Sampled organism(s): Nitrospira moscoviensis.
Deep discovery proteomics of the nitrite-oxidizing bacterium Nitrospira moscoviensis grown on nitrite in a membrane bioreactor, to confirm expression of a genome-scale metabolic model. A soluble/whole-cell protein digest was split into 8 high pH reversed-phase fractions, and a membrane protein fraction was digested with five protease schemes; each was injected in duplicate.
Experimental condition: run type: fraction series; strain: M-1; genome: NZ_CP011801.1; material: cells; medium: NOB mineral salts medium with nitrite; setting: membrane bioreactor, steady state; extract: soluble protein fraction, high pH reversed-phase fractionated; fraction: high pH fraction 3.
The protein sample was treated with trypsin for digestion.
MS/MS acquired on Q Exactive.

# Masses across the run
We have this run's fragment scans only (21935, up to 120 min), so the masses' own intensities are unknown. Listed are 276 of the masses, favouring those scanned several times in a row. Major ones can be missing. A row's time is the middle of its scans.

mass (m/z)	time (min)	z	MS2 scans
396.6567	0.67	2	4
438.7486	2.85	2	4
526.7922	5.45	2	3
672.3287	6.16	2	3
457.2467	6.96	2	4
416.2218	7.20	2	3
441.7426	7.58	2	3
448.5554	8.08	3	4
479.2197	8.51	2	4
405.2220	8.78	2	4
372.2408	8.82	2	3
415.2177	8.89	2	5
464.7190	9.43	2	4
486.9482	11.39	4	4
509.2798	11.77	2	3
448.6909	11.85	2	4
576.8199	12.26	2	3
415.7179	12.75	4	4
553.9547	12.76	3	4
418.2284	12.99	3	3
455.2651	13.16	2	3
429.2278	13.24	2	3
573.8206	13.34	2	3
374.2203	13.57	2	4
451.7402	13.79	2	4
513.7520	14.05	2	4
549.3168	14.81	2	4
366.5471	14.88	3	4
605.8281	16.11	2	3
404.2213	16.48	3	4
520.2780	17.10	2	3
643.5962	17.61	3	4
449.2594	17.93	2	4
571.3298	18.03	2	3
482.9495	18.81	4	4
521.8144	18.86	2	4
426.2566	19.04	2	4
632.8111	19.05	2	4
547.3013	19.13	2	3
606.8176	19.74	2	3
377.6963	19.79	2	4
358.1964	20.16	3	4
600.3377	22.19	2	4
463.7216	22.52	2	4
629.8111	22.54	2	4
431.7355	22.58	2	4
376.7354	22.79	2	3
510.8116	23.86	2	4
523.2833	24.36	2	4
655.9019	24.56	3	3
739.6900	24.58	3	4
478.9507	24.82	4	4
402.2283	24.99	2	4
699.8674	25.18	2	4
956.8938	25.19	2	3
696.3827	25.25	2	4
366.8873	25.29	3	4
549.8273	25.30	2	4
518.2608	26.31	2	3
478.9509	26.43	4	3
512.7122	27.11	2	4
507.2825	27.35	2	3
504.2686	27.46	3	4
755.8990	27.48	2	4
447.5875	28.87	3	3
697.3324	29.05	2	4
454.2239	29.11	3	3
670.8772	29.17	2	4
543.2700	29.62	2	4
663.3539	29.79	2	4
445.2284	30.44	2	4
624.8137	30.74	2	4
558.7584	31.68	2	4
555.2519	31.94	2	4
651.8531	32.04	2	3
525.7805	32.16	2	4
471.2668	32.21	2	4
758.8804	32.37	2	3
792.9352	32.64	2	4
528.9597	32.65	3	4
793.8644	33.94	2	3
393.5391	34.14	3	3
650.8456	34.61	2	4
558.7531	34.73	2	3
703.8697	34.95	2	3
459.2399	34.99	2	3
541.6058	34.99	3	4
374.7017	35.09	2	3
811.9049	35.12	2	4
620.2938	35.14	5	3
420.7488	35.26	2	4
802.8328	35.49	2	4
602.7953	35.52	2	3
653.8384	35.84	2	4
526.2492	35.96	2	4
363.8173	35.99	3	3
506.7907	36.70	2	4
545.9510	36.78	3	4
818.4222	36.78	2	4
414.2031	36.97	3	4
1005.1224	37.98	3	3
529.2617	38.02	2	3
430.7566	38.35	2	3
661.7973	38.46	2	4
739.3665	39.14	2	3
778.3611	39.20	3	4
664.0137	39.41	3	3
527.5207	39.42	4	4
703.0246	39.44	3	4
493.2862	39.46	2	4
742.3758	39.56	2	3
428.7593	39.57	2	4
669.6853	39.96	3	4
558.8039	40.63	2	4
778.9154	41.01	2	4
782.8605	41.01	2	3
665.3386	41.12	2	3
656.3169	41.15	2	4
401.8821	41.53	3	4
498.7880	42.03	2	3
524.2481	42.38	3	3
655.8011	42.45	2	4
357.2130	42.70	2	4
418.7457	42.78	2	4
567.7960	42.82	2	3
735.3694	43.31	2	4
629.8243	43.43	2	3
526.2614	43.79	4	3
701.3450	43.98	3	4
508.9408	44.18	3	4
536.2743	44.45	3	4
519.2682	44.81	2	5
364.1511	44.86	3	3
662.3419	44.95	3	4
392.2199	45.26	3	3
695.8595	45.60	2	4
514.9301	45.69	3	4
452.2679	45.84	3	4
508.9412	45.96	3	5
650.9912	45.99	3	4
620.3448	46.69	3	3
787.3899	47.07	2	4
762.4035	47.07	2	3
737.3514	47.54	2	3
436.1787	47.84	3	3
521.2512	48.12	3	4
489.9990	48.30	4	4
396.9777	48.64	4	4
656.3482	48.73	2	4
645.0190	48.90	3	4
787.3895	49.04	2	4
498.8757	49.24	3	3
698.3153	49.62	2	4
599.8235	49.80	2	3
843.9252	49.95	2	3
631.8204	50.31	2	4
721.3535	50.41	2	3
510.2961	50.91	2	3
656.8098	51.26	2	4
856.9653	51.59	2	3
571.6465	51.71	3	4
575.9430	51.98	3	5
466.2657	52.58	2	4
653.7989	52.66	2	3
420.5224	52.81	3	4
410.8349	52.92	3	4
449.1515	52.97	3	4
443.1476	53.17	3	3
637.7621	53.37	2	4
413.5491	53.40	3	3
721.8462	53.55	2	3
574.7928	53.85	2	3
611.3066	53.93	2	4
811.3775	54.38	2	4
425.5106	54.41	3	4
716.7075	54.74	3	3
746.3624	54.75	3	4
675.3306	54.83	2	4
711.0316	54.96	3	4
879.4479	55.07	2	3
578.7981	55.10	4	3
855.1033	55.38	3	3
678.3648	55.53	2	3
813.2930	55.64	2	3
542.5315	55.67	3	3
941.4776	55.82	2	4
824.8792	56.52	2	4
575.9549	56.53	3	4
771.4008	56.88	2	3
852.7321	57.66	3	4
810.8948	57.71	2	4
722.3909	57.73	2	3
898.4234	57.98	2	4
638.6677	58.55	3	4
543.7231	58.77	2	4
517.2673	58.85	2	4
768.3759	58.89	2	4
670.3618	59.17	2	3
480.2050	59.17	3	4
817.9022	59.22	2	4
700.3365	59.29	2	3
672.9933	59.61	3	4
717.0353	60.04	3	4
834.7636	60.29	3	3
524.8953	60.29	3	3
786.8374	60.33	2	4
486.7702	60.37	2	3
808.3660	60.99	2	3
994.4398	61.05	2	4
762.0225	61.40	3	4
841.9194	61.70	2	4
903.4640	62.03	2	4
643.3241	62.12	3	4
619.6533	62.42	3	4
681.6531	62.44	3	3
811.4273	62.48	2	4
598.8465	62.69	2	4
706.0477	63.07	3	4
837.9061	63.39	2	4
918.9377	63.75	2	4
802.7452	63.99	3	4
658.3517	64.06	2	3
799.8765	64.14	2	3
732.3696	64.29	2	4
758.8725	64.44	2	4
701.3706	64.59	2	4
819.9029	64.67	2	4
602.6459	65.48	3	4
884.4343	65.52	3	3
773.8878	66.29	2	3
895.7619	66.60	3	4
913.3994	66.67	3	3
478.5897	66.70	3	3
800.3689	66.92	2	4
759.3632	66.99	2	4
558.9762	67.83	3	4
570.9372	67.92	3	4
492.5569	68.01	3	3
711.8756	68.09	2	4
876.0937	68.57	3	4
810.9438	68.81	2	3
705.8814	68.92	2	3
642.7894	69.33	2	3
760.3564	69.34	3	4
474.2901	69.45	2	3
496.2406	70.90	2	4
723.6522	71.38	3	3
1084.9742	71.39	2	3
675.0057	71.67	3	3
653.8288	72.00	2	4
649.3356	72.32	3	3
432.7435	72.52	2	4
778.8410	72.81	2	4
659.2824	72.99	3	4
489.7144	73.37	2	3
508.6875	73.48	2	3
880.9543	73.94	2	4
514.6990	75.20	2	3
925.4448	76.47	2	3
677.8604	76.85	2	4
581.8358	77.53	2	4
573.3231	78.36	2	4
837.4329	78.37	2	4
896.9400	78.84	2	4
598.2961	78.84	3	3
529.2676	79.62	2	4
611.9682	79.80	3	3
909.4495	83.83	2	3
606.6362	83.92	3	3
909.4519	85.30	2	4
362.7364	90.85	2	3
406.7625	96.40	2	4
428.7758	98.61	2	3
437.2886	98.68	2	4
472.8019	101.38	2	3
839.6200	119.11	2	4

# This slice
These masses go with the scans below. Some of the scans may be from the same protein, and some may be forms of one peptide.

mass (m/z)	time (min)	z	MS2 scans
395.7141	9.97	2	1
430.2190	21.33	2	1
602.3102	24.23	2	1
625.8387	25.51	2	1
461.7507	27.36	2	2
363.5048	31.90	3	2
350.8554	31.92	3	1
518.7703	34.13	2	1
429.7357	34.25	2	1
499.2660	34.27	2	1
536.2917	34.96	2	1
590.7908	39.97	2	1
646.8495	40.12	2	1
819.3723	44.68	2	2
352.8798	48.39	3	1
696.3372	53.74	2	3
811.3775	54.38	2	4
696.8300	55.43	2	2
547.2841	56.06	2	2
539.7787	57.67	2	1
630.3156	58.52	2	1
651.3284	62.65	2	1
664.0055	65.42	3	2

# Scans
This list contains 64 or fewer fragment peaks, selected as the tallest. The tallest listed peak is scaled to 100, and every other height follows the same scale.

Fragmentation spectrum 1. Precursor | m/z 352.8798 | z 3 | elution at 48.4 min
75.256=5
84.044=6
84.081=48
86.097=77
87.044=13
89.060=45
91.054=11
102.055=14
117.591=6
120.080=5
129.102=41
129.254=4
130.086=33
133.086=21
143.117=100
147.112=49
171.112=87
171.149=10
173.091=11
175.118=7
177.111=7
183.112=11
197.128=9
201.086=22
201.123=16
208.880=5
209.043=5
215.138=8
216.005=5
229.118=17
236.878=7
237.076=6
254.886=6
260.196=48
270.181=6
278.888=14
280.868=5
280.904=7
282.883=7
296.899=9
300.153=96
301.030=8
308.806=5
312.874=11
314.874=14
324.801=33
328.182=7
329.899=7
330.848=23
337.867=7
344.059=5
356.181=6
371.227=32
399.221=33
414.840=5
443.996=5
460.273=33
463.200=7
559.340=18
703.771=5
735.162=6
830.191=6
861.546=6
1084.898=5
Sequence: AVEVVVAELK (prob. 99%)
From: Chaperonin GroEL (groEL, A0A0K2G9S5)
Interpreted peaks:
ion	m/z
y_1	147.112
y_2	260.196
y_4	460.273
y_5	559.340
b_2	171.112
b_3	300.153
b_4	399.221
y_1-18	129.102
y_1-17	130.086
y_3-18	371.227
a_2	143.117
AE-28 internal	173.091
AE internal	201.086
VE-28 internal	201.123
VE internal	229.118
VVA internal	270.181
VEV internal	328.182
imm(E-18)	84.044
imm(K-17)	84.081
imm(L/I)	86.097
imm(E)	102.055

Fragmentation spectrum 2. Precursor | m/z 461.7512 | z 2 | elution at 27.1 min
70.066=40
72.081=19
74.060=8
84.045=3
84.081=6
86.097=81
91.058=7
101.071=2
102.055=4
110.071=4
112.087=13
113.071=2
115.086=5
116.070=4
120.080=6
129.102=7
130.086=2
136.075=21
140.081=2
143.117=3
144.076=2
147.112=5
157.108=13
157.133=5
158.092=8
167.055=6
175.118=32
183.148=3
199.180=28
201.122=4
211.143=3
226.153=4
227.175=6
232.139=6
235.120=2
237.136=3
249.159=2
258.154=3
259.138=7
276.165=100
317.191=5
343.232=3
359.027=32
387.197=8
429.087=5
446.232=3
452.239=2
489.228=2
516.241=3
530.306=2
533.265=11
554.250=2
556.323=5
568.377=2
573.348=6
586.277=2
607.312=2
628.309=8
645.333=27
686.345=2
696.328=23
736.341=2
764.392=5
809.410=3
Sequence: LLYSEAAR (prob. 99%)
From: Chaperonin GroEL (groEL, A0A0K2G9S5)
Interpreted peaks:
ion	m/z
y_1	175.118
y_3	317.191
y_4	446.232
y_5	533.265
y_6	696.328
y_7	809.410
b_2	227.175
y_1-18	157.108
y_1-17	158.092
y_5-17	516.241
a_2	199.180
imm(E-18)	84.045
imm(L/I)	86.097
imm(E)	102.055
imm(R-17)	112.087
imm(Y)	136.075

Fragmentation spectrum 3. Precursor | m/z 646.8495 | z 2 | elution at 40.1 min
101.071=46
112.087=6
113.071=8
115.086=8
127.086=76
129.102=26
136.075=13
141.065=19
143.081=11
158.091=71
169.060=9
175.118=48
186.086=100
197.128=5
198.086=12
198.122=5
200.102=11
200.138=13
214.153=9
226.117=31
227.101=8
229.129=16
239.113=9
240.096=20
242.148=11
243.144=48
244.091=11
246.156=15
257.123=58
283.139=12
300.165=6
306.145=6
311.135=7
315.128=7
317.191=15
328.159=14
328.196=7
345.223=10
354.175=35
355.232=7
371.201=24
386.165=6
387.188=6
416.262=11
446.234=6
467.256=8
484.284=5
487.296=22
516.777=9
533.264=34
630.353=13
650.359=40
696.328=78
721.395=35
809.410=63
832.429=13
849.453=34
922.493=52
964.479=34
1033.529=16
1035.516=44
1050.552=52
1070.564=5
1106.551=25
Compared with scan 2, the neutral mass is about 370.20 Da heavier. Recurring here: that scan's y_1, y_3, y_4, y_5, y_6 and y_7.
Sequence: [Carbamyl]-AKQLLYSEAAR (prob. 90%)
From: Chaperonin GroEL (groEL, A0A0K2G9S5)
Interpreted peaks:
ion	m/z
y_1	175.118
y_2	246.156
y_3	317.191
y_4	446.234
y_5	533.264
y_6	696.328
y_7	809.410
y_8	922.493
y_9	1050.552
b_2	243.144
b_3	371.201
b_4	484.284
y_1-17	158.091
y_2-17	229.129
y_3-17	300.165
y_9-17	1033.529
y_9-18(2+)	516.777
b_2-17	226.117
b_3-17	354.175
b_4-17	467.256
AA-28 internal	115.086
AA internal	143.081
QL-28 internal	214.153
QL internal	242.148
QLL internal	355.232
imm(Q)	101.071
imm(R-17)	112.087
imm(Y)	136.075

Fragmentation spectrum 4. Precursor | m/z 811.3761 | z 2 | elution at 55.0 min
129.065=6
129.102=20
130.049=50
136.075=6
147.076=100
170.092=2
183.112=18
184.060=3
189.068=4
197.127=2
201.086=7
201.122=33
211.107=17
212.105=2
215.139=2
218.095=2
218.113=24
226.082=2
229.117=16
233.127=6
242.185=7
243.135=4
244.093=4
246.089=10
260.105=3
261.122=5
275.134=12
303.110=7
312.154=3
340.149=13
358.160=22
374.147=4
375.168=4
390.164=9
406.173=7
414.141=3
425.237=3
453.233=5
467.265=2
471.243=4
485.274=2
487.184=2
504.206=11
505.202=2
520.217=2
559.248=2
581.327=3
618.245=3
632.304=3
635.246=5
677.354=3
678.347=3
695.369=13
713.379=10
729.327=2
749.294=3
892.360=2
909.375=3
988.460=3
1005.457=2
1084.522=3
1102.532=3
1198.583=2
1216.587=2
Sequence: EVELKNPYENMGAQ (prob. 99%)
From: Chaperonin GroEL (groEL, A0A0K2G9S5)
Interpreted peaks:
ion	m/z
y_1	147.076
y_2	218.113
y_3	275.134
y_4	406.173
y_5	520.217
y_8	909.375
b_2	229.117
b_3	358.160
b_4	471.243
b_6	713.379
b_9	1102.532
b_10	1216.587
y_1-18	129.065
y_1-17	130.049
y_2-17	201.086
b_2-18	211.107
b_3-18	340.149
b_4-18	453.233
b_5-18	581.327
b_6-18	695.369
b_9-18	1084.522
a_2	201.122
MG internal	189.068
EL-28 internal	215.139
NM-28 internal	218.095
EN-18 internal	226.082
PY-28 internal	233.127
LK internal	242.185
EL internal	243.135
EN internal	244.093
NM internal	246.089
MGA internal	260.105
PY internal	261.122
NMG internal	303.110
NMGA internal	374.147
PYE internal	390.164
NPYE internal	504.206
PYENM internal	635.246
imm(Y)	136.075

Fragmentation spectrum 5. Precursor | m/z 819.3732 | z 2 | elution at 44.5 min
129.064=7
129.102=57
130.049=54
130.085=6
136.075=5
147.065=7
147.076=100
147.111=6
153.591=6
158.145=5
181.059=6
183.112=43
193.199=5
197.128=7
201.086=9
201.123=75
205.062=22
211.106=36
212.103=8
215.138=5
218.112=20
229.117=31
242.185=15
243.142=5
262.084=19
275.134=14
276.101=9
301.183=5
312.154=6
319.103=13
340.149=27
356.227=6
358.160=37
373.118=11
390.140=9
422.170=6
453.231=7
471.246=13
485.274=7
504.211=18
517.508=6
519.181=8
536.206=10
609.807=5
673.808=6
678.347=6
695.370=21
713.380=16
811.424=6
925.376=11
Relative to scan 4, this peptide measures about 15.99 Da heavier. The peaks in common include scan 4's b_2, b_3, b_4, b_6, y_1, y_2 and y_3. Shifted by that mass: scan 4's y_4 to 422.170, y_5 to 536.206, y_8 to 925.376.
Sequence: EVELKNPYENM[Oxidation]GAQ (prob. 99%)
From: Chaperonin GroEL (groEL, A0A0K2G9S5)
Interpreted peaks:
ion	m/z
y_1	147.076
y_2	218.112
y_3	275.134
y_4	422.170
y_5	536.206
y_8	925.376
b_2	229.117
b_3	358.160
b_4	471.246
b_6	713.380
y_1-18	129.064
y_1-17	130.049
y_2-17	201.086
y_5-17	519.181
b_2-18	211.106
b_3-18	340.149
b_4-18	453.231
b_6-18	695.370
a_2	201.123
M[Oxidation]G internal	205.062
NP internal	212.103
LK internal	242.185
KN internal	243.142
NM[Oxidation] internal	262.084
M[Oxidation]GA internal	276.101
NM[Oxidation]G internal	319.103
LKN internal	356.227
NM[Oxidation]GA internal	390.140
NPYE internal	504.211
imm(Y)	136.075

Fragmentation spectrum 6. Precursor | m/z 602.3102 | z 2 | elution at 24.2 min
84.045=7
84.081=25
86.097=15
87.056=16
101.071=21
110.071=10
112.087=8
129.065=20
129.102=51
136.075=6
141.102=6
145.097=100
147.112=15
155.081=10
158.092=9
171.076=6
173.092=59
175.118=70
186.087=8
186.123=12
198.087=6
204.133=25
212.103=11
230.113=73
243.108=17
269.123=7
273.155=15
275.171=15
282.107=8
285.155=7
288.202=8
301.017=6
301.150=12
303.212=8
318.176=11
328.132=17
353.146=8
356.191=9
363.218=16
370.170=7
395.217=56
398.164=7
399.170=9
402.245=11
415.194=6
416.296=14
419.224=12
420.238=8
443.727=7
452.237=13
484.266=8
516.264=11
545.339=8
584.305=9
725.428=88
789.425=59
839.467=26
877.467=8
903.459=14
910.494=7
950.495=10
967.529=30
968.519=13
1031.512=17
Sequence: TAGANPM[Oxidation]EIKR (prob. 99%)
From: Chaperonin GroEL (groEL, A0A0K2G9S5)
Interpreted peaks:
ion	m/z
y_1	175.118
y_2	303.212
y_3	416.296
y_4	545.339
y_6	789.425
y_6(2+)	395.217
y_7	903.459
y_7(2+)	452.237
y_9(2+)	516.264
b_2	173.092
b_3	230.113
b_4	301.150
b_5	415.194
y_1-17	158.092
y_6-64	725.428
y_6-64(2+)	363.218
y_7-64	839.467
y_7-64(2+)	420.238
y_7-17(2+)	443.727
y_9-64	967.529
y_9-64(2+)	484.266
b_2-18	155.081
b_3-18	212.103
b_5-17	398.164
a_2	145.097
a_4	273.155
AG-28 internal	101.071
AG internal	129.065
AN internal	186.087
GAN internal	243.108
imm(E-18)	84.045
imm(K-17)	84.081
imm(L/I)	86.097
imm(N)	87.056
imm(R-17)	112.087

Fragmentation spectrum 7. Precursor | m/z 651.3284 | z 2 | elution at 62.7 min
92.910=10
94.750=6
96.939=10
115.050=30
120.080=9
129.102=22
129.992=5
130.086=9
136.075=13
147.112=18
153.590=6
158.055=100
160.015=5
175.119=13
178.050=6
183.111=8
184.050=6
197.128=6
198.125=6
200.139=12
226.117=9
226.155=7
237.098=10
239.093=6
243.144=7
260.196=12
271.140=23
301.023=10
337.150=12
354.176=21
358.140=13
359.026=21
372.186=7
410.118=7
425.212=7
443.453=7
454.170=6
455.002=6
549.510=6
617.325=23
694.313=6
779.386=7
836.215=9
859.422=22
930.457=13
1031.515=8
Sequence: [Carbamyl]-NITAGANPMEIK (prob. 90%)
From: Chaperonin GroEL (groEL, A0A0K2G9S5)
Interpreted peaks:
ion	m/z
y_1	147.112
y_2	260.196
y_5	617.325
y_10	1031.515
b_1	158.055
b_2	271.140
b_3	372.186
y_1-18	129.102
y_1-17	130.086
b_3-18	354.176
b_4-18	425.212
a_2	243.144
PME internal	358.140

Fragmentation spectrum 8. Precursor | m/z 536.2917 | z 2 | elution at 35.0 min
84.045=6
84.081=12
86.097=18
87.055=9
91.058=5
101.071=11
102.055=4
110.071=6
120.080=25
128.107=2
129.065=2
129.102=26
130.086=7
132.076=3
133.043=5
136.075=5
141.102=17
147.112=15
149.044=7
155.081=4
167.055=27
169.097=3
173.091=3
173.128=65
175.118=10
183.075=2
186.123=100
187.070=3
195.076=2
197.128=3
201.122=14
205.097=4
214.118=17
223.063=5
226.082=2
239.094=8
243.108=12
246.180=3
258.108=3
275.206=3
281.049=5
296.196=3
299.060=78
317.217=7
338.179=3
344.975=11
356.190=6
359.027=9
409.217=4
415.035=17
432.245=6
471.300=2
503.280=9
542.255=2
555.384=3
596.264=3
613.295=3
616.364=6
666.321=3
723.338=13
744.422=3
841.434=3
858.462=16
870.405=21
Sequence: [Carbamidomethyl]-GVNQLADAVK (prob. 65%); alternatively something else (prob. 35%)
From: Chaperonin GroEL (groEL, A0A0K2G9S5), if the peptide is right
Interpreted peaks:
ion	m/z
y_1	147.112
y_2	246.180
y_3	317.217
y_4	432.245
y_5	503.280
y_6	616.364
y_7	744.422
y_8	858.462
b_2	214.118
y_1-18	129.102
y_1-17	130.086
y_8-17	841.434
a_1	87.055
a_2	186.123
ADA internal	258.108
NQL internal	356.190
imm(Q-17)	84.045
imm(K-17)	84.081
imm(L/I)	86.097
imm(Q)	101.071

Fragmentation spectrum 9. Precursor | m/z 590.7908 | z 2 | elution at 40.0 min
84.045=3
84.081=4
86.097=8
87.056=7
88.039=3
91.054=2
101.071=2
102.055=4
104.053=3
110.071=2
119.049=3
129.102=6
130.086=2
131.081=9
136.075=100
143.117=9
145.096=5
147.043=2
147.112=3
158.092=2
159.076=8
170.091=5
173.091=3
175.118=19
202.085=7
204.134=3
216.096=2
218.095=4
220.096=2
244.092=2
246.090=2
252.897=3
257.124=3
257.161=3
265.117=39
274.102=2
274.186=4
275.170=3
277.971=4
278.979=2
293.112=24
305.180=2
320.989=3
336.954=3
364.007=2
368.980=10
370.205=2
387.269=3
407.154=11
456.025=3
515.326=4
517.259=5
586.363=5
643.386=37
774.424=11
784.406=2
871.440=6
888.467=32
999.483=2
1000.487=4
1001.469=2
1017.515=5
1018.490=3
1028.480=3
Sequence: YENMGAQLVR (prob. 99%)
From: Chaperonin GroEL (groEL, A0A0K2G9S5)
Interpreted peaks:
ion	m/z
y_1	175.118
y_2	274.186
y_3	387.269
y_4	515.326
y_5	586.363
y_6	643.386
y_7	774.424
y_8	888.467
y_9	1017.515
b_2	293.112
b_3	407.154
y_1-17	158.092
y_2-17	257.161
y_8-17	871.440
y_9-17	1000.487
a_2	265.117
EN-28 internal	216.096
NM-28 internal	218.095
EN internal	244.092
NM internal	246.090
GAQ internal	257.124
GAQL internal	370.205
imm(E-18)	84.045
imm(L/I)	86.097
imm(N)	87.056
imm(Q)	101.071
imm(E)	102.055
imm(M)	104.053
imm(Y)	136.075

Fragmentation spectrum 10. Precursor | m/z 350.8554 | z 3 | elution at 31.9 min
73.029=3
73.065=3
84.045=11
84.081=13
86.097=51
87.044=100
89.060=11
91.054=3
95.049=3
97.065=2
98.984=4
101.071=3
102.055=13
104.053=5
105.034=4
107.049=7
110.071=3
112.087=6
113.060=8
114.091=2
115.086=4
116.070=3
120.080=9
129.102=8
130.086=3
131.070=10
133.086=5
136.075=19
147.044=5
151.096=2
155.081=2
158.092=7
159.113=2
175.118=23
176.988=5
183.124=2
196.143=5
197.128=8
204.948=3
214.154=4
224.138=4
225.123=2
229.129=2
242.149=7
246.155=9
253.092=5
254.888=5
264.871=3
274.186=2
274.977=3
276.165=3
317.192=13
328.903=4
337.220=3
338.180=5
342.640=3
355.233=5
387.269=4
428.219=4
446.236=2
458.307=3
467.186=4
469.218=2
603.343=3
Compared with scan 2, the neutral mass is about 128.06 Da heavier. The peaks in common include scan 2's y_1, y_3 and y_4. Shifted by that mass: scan 2's b_2 to 355.233 (b_3 here).
Sequence: QLLYSEAAR (prob. 99%)
From: Chaperonin GroEL (groEL, A0A0K2G9S5)
Interpreted peaks:
ion	m/z
y_1	175.118
y_2	246.155
y_3	317.192
y_4	446.236
b_2	242.149
b_3	355.233
y_1-17	158.092
y_2-17	229.129
y_4-18	428.219
b_2-18	224.138
b_2-17	225.123
b_3-18	337.220
a_1	101.071
a_2	214.154
imm(E-18)	84.045
imm(L/I)	86.097
imm(E)	102.055
imm(R-17)	112.087
imm(Y)	136.075

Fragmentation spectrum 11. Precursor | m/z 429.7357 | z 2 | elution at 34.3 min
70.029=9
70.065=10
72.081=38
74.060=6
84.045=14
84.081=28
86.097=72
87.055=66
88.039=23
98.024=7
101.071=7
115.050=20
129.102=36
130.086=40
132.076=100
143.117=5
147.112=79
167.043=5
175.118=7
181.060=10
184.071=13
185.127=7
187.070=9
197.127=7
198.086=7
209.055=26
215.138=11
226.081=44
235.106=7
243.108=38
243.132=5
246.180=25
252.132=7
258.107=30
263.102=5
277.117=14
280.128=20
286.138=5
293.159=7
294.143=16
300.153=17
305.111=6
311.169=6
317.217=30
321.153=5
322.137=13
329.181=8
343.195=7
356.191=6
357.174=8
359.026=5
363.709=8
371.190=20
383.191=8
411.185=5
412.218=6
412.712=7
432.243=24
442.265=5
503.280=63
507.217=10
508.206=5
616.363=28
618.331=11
Sequence: NQLADAVK (prob. 99%)
From: Chaperonin GroEL (groEL, A0A0K2G9S5)
Interpreted peaks:
ion	m/z
y_1	147.112
y_2	246.180
y_3	317.217
y_4	432.243
y_5	503.280
y_6	616.363
b_2	243.108
b_3	356.191
y_1-18	129.102
y_1-17	130.086
y_7-18(2+)	363.709
b_2-17	226.081
a_1	87.055
LA internal	185.127
AD internal	187.070
ADA internal	258.107
DAV internal	286.138
LAD internal	300.153
ADAV internal	357.174
LADA internal	371.190
imm(V)	72.081
imm(Q-17)	84.045
imm(K-17)	84.081
imm(L/I)	86.097
imm(D)	88.039
imm(Q)	101.071

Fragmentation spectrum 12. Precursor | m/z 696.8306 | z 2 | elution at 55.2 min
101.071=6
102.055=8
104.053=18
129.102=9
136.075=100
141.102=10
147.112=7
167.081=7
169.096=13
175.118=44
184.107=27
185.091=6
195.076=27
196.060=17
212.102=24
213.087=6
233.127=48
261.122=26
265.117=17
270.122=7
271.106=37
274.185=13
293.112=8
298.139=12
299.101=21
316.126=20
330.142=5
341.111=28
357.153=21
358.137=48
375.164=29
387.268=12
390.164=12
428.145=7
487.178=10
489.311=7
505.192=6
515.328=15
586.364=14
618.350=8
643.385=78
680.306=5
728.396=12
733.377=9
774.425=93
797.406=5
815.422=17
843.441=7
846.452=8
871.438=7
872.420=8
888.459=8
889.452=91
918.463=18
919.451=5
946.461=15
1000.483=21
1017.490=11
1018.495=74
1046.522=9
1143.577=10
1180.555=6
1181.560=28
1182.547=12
Compared with scan 9, the neutral mass is about 212.08 Da heavier. The peaks in common include scan 9's y_1, y_2, y_3, y_4, y_5, y_6 and y_7.
Sequence: NPYEN[Deamidated]MGAQLVR (prob. 99%)
From: Chaperonin GroEL (groEL, A0A0K2G9S5)
Interpreted peaks:
ion	m/z
y_1	175.118
y_2	274.185
y_3	387.268
y_4	515.328
y_5	586.364
y_6	643.385
y_7	774.425
y_8	889.452
y_9	1018.495
y_10	1181.560
b_2	212.102
b_3	375.164
y_8-17	872.420
y_9-18	1000.483
b_2-17	195.076
b_3-18	357.153
b_3-17	358.137
b_4-17	487.178
a_2	184.107
PY-28 internal	233.127
PY internal	261.122
YE-28 internal	265.117
YE internal	293.112
PYE internal	390.164
PYEN[Deamidated] internal	505.192
imm(Q)	101.071
imm(E)	102.055
imm(M)	104.053
imm(Y)	136.075

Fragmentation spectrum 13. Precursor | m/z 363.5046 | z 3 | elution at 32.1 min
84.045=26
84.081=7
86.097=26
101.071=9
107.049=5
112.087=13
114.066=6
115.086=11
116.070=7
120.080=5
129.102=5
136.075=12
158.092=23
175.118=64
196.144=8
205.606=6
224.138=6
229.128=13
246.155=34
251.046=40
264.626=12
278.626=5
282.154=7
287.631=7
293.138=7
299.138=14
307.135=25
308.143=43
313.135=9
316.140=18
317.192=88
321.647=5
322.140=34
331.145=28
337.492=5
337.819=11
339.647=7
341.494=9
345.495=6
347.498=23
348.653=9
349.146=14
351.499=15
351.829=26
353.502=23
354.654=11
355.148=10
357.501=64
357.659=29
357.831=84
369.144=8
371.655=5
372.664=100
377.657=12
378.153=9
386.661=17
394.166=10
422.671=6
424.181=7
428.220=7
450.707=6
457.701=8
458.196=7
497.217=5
Against scan 10, this peptide measures about 37.95 Da heavier. Shared peaks include that scan's y_1, y_2 and y_3.
Sequence: QLLYSEAAR and a calcium ion in place of two protons (+37.947 Da), position not fixed by the fragments (prob. 90%)
From: Chaperonin GroEL (groEL, A0A0K2G9S5)
Interpreted peaks:
ion	m/z
y_1	175.118
y_2	246.155
y_3	317.192
y_7(2+)	424.181
y_1-17	158.092
y_2-17	229.128
b_2-18	224.138
a_1	101.071
p-18(3+)	357.501
p-17(3+)	357.831
imm(Q-17)	84.045
imm(L/I)	86.097
imm(R-17)	112.087
imm(Y)	136.075

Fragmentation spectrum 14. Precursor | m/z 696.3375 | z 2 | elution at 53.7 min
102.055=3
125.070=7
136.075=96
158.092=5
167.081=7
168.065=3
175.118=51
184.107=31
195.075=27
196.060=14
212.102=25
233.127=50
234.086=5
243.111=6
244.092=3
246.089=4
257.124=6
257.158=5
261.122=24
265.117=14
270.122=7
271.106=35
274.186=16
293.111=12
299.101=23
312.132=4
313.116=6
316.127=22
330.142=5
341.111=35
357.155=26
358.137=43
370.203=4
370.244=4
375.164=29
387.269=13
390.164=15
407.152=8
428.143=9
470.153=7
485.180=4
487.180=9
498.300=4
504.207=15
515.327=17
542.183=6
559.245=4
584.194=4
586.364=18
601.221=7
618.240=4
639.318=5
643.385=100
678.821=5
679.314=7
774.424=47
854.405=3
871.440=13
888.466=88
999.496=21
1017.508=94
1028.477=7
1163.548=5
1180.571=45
Against scan 12, this peptide measures about 0.99 Da lighter. Shared peaks include scan 12's b_3, y_1, y_2, y_3, y_4, y_5, y_6 and y_7. Moved by the same mass: scan 12's y_8 to 888.466, y_9 to 1017.508, y_10 to 1180.571.
Sequence: NPYENMGAQLVR (prob. 99%)
From: Chaperonin GroEL (groEL, A0A0K2G9S5)
Interpreted peaks:
ion	m/z
y_1	175.118
y_2	274.186
y_3	387.269
y_4	515.327
y_5	586.364
y_6	643.385
y_7	774.424
y_8	888.466
y_9	1017.508
y_10	1180.571
y_11(2+)	639.318
b_2	212.102
b_3	375.164
b_4	504.207
y_1-17	158.092
y_2-17	257.158
y_3-17	370.244
y_4-17	498.300
y_8-17	871.440
y_9-18	999.496
y_10-17	1163.548
b_2-17	195.075
b_3-18	357.155
b_3-17	358.137
b_4-17	487.180
b_5-17	601.221
a_2	184.107
PY-28 internal	233.127
EN internal	244.092
NM internal	246.089
GAQ internal	257.124
PY internal	261.122
YE-28 internal	265.117
YE internal	293.111
PYE internal	390.164
YEN internal	407.152
imm(E)	102.055
imm(Y)	136.075

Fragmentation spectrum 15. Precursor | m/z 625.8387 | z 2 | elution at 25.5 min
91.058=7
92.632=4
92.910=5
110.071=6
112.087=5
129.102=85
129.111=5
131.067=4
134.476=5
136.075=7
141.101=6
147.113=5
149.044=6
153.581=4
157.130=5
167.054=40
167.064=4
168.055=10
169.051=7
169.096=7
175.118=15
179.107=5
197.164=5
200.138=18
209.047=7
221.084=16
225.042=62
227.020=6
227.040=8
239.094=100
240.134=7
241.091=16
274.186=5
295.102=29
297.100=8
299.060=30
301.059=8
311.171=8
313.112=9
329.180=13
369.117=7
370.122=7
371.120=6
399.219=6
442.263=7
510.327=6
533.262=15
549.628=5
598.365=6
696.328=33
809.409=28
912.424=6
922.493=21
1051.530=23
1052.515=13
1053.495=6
Relative to scan 3, the neutral mass is about 42.02 Da lighter. The peaks in common include that scan's y_1, y_5, y_6, y_7 and y_8. Moved by the same mass: that scan's b_3 to 329.180, b_4 to 442.263.
Sequence: AKQ[Deamidated]LLYSEAAR (prob. 99%)
From: Chaperonin GroEL (groEL, A0A0K2G9S5)
Interpreted peaks:
ion	m/z
y_1	175.118
y_5	533.262
y_6	696.328
y_7	809.409
y_8	922.493
y_9	1051.530
b_2	200.138
b_3	329.180
b_4	442.263
b_3-18	311.171
imm(R-17)	112.087
imm(R)	129.111
imm(Y)	136.075

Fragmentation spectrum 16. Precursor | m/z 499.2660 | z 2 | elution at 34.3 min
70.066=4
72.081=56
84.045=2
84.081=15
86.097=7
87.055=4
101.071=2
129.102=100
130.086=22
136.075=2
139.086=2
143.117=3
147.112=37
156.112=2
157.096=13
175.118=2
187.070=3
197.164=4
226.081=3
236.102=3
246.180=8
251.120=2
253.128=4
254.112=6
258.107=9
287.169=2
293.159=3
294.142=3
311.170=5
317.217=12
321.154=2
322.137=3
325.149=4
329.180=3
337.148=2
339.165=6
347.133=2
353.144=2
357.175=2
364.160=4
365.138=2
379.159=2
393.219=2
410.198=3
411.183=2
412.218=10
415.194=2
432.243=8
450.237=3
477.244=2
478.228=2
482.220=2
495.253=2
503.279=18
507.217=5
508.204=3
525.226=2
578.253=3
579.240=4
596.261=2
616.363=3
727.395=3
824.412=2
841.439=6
Relative to scan 11, the neutral mass is about 139.06 Da heavier. Recurring here: that scan's y_1, y_2, y_3, y_4, y_5 and y_6. Shifted by that mass: scan 11's b_3 to 495.253 (b_5 here).
Sequence: GVN[Ammonia-loss]QLADAVK (prob. 65%); alternatively GVNQ[Ammonia-loss]LADAVK (prob. 10%); alternatively something else (prob. 25%)
Positional isomers that this scan does not fully resolve.
From: Chaperonin GroEL (groEL, A0A0K2G9S5), if the peptide is right
Interpreted peaks (top candidate):
ion	m/z
y_1	147.112
y_2	246.180
y_3	317.217
y_4	432.243
y_5	503.279
y_6	616.363
y_8	841.439
b_2	157.096
b_3	254.112
b_5	495.253
y_1-17	130.086
y_7-17	727.395
y_8-17	824.412
y_8-18(2+)	412.218
b_2-18	139.086
b_3-18	236.102
b_4-18	364.160
b_5-18	477.244
b_5-17	478.228
a_2	129.102
AD internal	187.070
N[Ammonia-loss]Q internal	226.081
ADA internal	258.107
VN[Ammonia-loss]Q internal	325.149
N[Ammonia-loss]QL internal	339.165
ADAV internal	357.175
N[Ammonia-loss]QLA internal	410.198
imm(V)	72.081
imm(Q-17)	84.045
imm(K-17)	84.081
imm(L/I)	86.097
imm(Q)	101.071

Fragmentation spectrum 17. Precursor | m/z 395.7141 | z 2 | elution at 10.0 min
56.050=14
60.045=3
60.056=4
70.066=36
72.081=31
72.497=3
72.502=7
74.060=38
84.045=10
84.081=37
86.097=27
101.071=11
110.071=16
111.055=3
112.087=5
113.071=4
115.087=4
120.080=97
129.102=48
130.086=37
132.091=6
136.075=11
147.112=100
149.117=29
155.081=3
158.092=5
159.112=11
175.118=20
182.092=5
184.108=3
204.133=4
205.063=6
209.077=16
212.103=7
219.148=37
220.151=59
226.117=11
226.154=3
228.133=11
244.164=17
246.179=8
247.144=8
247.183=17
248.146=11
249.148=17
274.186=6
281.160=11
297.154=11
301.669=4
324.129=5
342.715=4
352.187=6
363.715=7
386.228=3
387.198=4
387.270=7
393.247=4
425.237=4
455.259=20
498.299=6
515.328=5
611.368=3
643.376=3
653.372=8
Against scan 9, the neutral mass is about 390.15 Da lighter. Recurring here: scan 9's y_1, y_2, y_3 and y_4.
Sequence: M[Oxidation]GAQLVR (prob. 90%)
From: Chaperonin GroEL (groEL, A0A0K2G9S5)
Interpreted peaks:
ion	m/z
y_1	175.118
y_2	274.186
y_3	387.270
y_4	515.328
b_2	205.063
y_1-17	158.092
y_4-17	498.299
b_3-64	212.103
p-64(2+)	363.715
p-17(2+)	387.198
imm(V)	72.081
imm(Q-17)	84.045
imm(L/I)	86.097
imm(Q)	101.071
imm(R-17)	112.087

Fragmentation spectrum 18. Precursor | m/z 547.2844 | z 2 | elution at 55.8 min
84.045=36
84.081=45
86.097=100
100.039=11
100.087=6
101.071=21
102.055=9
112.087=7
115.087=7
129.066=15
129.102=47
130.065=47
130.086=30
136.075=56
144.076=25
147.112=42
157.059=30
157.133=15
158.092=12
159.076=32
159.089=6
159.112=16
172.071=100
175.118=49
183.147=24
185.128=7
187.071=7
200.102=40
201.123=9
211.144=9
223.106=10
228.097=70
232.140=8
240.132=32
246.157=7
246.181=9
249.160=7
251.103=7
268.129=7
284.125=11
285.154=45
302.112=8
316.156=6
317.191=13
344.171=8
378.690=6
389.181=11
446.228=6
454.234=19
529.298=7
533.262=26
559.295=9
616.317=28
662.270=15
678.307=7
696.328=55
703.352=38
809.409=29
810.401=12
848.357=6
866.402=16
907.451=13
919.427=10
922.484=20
Against scan 10, the neutral mass is about 43.01 Da heavier. The peaks in common include that scan's y_1, y_2, y_3 and y_4. Shifted by that mass: scan 10's b_2 to 285.154.
Sequence: [Carbamyl]-QLLYSEAAR (prob. 85%); alternatively something else (prob. 15%)
From: Chaperonin GroEL (groEL, A0A0K2G9S5)
Interpreted peaks:
ion	m/z
y_1	175.118
y_2	246.157
y_3	317.191
y_4	446.228
y_5	533.262
y_6	696.328
y_7	809.409
b_1	172.071
b_2	285.154
y_1-17	158.092
b_2-17	268.129
a_1	144.076
imm(E-18)	84.045
imm(L/I)	86.097
imm(Q)	101.071
imm(E)	102.055
imm(R-17)	112.087
imm(Y)	136.075

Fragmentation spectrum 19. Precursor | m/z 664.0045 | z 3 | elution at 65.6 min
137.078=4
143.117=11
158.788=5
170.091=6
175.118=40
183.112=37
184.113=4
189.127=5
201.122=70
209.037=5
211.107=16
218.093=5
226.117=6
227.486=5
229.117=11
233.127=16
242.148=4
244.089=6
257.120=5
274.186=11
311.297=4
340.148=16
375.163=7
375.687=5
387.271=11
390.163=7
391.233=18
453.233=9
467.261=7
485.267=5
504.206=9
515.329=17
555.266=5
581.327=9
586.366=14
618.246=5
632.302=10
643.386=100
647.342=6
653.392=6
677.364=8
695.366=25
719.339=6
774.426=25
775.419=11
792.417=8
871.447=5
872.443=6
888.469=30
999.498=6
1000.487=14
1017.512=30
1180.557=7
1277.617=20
Against scan 4, this peptide measures about 368.25 Da heavier. Recurring here: that scan's b_2. Moved by the same mass: scan 4's y_1 to 515.329 (y_4 here), y_2 to 586.366 (y_5 here), y_3 to 643.386 (y_6 here), y_4 to 774.426 (y_7 here), y_5 to 888.469 (y_8 here).
Sequence: EVELKNPYENMGAQLVR (prob. 99%)
From: Chaperonin GroEL (groEL, A0A0K2G9S5)
Interpreted peaks:
ion	m/z
y_1	175.118
y_2	274.186
y_3	387.271
y_4	515.329
y_5	586.366
y_6	643.386
y_7	774.426
y_8	888.469
y_9	1017.512
y_11	1277.617
b_2	229.117
y_8-17	871.447
y_9-18	999.498
y_9-17	1000.487
y_15-18(2+)	872.443
b_2-18	211.107
b_3-18	340.148
b_4-18	453.233
b_5-18	581.327
b_6-18	695.366
b_7-18	792.417
a_2	201.122
QL internal	242.148
NPY internal	375.163
PYE internal	390.163
ELKN internal	485.267
NPYE internal	504.206

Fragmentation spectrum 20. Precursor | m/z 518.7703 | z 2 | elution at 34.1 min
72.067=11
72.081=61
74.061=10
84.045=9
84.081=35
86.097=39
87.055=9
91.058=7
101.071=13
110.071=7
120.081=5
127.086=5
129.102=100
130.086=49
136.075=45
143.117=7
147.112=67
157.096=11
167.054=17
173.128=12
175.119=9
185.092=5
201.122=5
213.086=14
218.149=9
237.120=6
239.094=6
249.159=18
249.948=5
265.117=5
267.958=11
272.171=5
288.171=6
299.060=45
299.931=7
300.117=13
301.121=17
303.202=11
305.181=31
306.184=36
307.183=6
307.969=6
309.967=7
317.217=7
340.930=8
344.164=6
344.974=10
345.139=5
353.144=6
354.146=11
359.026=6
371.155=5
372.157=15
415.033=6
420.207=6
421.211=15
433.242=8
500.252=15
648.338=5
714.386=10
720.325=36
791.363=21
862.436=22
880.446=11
Sequence: not identified

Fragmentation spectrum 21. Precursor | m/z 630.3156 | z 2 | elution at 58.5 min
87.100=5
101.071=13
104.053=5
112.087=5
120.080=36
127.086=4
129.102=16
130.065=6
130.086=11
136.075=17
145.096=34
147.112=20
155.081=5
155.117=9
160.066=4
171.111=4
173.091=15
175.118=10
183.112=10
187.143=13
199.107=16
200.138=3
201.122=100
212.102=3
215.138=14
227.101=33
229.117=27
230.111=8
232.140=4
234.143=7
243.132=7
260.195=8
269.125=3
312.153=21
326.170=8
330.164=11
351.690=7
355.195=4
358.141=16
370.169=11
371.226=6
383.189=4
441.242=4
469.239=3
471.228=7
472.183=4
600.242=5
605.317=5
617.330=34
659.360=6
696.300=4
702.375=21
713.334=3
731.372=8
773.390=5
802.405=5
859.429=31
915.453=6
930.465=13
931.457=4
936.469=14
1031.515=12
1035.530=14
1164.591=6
Against scan 7, the neutral mass is about 42.03 Da lighter. The peaks in common include that scan's y_1, y_2, y_5 and y_10. Shifted by that mass: scan 7's b_2 to 229.117, b_3 to 330.164.
Sequence: N[Deamidated]ITAGANPMEIK (prob. 98%)
From: Chaperonin GroEL (groEL, A0A0K2G9S5)
Interpreted peaks:
ion	m/z
y_1	147.112
y_2	260.195
y_5	617.330
y_6	731.372
y_7	802.405
y_8	859.429
y_9	930.465
y_10	1031.515
b_2	229.117
b_3	330.164
y_1-18	129.102
y_1-17	130.086
y_3-18	371.226
b_3-18	312.153
b_4-18	383.189
a_2	201.122
TA-28 internal	145.096
TA-18 internal	155.081
TA internal	173.091
IT-28 internal	187.143
NP internal	212.102
IT internal	215.138
TAG internal	230.111
EI internal	243.132
PME internal	358.141
PMEI internal	471.228
NPME internal	472.183
imm(M)	104.053

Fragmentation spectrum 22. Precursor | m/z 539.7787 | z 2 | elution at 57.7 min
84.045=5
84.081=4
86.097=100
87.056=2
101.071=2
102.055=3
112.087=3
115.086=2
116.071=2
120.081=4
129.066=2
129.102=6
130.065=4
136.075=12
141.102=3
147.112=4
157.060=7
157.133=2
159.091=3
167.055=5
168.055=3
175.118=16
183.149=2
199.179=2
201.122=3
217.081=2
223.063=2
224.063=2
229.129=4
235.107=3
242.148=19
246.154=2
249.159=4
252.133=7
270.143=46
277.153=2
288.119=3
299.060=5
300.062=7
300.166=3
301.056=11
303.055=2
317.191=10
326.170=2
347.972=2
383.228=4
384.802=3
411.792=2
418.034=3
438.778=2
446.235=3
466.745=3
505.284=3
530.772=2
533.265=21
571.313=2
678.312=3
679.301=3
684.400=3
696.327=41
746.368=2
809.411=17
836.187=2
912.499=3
Compared with scan 10, this peptide measures about 28.00 Da heavier. Shared peaks include scan 10's y_1, y_2, y_3 and y_4. Shifted by that mass: that scan's b_2 to 270.143, b_3 to 383.228.
Sequence: [Formyl]-QLLYSEAAR (prob. 90%)
From: Chaperonin GroEL (groEL, A0A0K2G9S5)
Interpreted peaks:
ion	m/z
y_1	175.118
y_2	246.154
y_3	317.191
y_4	446.235
y_5	533.265
y_6	696.327
y_7	809.411
b_1	157.060
b_2	270.143
b_3	383.228
y_2-17	229.129
y_3-17	300.166
y_6-18	678.312
y_6-17	679.301
b_2-18	252.133
a_1	129.066
a_2	242.148
p-18(2+)	530.772
SE internal	217.081
LY-28 internal	249.159
LY internal	277.153
SEA internal	288.119
imm(E-18)	84.045
imm(L/I)	86.097
imm(Q)	101.071
imm(E)	102.055
imm(R-17)	112.087
imm(Y)	136.075

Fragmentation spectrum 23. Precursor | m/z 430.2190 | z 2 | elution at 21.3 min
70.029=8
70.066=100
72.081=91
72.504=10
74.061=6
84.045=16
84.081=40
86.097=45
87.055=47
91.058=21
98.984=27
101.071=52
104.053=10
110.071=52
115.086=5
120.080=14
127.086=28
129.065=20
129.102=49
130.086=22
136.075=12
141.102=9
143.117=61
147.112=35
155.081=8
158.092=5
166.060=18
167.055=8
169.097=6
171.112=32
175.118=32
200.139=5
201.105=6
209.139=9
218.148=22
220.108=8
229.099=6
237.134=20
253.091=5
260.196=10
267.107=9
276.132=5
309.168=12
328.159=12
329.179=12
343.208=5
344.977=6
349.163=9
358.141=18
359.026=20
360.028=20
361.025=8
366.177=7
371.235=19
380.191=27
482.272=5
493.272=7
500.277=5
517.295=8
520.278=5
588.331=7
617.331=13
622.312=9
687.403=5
Relative to scan 21, this peptide measures about 400.19 Da lighter. Shared peaks include that scan's y_1, y_2 and y_5.
Sequence: GANPMEIK (prob. 70%); alternatively something else (prob. 30%)
From: Chaperonin GroEL (groEL, A0A0K2G9S5), if the peptide is right
Interpreted peaks:
ion	m/z
y_1	147.112
y_2	260.196
y_4	520.278
y_5	617.331
y_5(2+)	309.168
b_2	129.065
y_1-18	129.102
y_1-17	130.086
a_2	101.071
PME internal	358.141
imm(P)	70.066
imm(E-18)	84.045
imm(K-17)	84.081
imm(L/I)	86.097
imm(N)	87.055
imm(M)	104.053

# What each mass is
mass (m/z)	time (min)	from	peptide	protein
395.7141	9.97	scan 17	M[Oxidation]GAQLVR	groEL
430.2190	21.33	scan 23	GANPMEIK (uncertain)	groEL, if the peptide is right
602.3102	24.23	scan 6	TAGANPM[Oxidation]EIKR	groEL
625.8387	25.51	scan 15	AKQ[Deamidated]LLYSEAAR	groEL
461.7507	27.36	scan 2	LLYSEAAR	groEL
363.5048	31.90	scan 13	QLLYSEAAR plus a calcium ion in place of two protons (+37.947 Da), site not determined	groEL
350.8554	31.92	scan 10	QLLYSEAAR	groEL
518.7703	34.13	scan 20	unknown	-
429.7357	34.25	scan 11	NQLADAVK	groEL
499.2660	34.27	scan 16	GVN[Ammonia-loss]QLADAVK (uncertain)	groEL, if the peptide is right
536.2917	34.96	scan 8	[Carbamidomethyl]-GVNQLADAVK (uncertain)	groEL, if the peptide is right
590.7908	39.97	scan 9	YENMGAQLVR	groEL
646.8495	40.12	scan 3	[Carbamyl]-AKQLLYSEAAR	groEL
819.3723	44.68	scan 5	EVELKNPYENM[Oxidation]GAQ	groEL
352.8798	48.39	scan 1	AVEVVVAELK	groEL
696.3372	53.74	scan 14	NPYENMGAQLVR	groEL
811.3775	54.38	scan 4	EVELKNPYENMGAQ	groEL
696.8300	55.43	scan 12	NPYEN[Deamidated]MGAQLVR	groEL
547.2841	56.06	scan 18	[Carbamyl]-QLLYSEAAR	groEL
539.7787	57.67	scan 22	[Formyl]-QLLYSEAAR	groEL
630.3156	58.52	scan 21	N[Deamidated]ITAGANPMEIK	groEL
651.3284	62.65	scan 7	[Carbamyl]-NITAGANPMEIK	groEL
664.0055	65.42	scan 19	EVELKNPYENMGAQLVR	groEL

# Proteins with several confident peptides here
- Scans 1, 2, 3, 4, 5, 6, 7, 9, 10, 11, 12, 13, 14, 15, 17, 18, 19, 21 and 22: 12 peptides of Chaperonin GroEL (groEL, A0A0K2G9S5). These scans cover residues 2-12, 20-27, 58-74, 105-117 and 122-131 of its 545 residues. Scans 8, 16 and 23 may belong here too.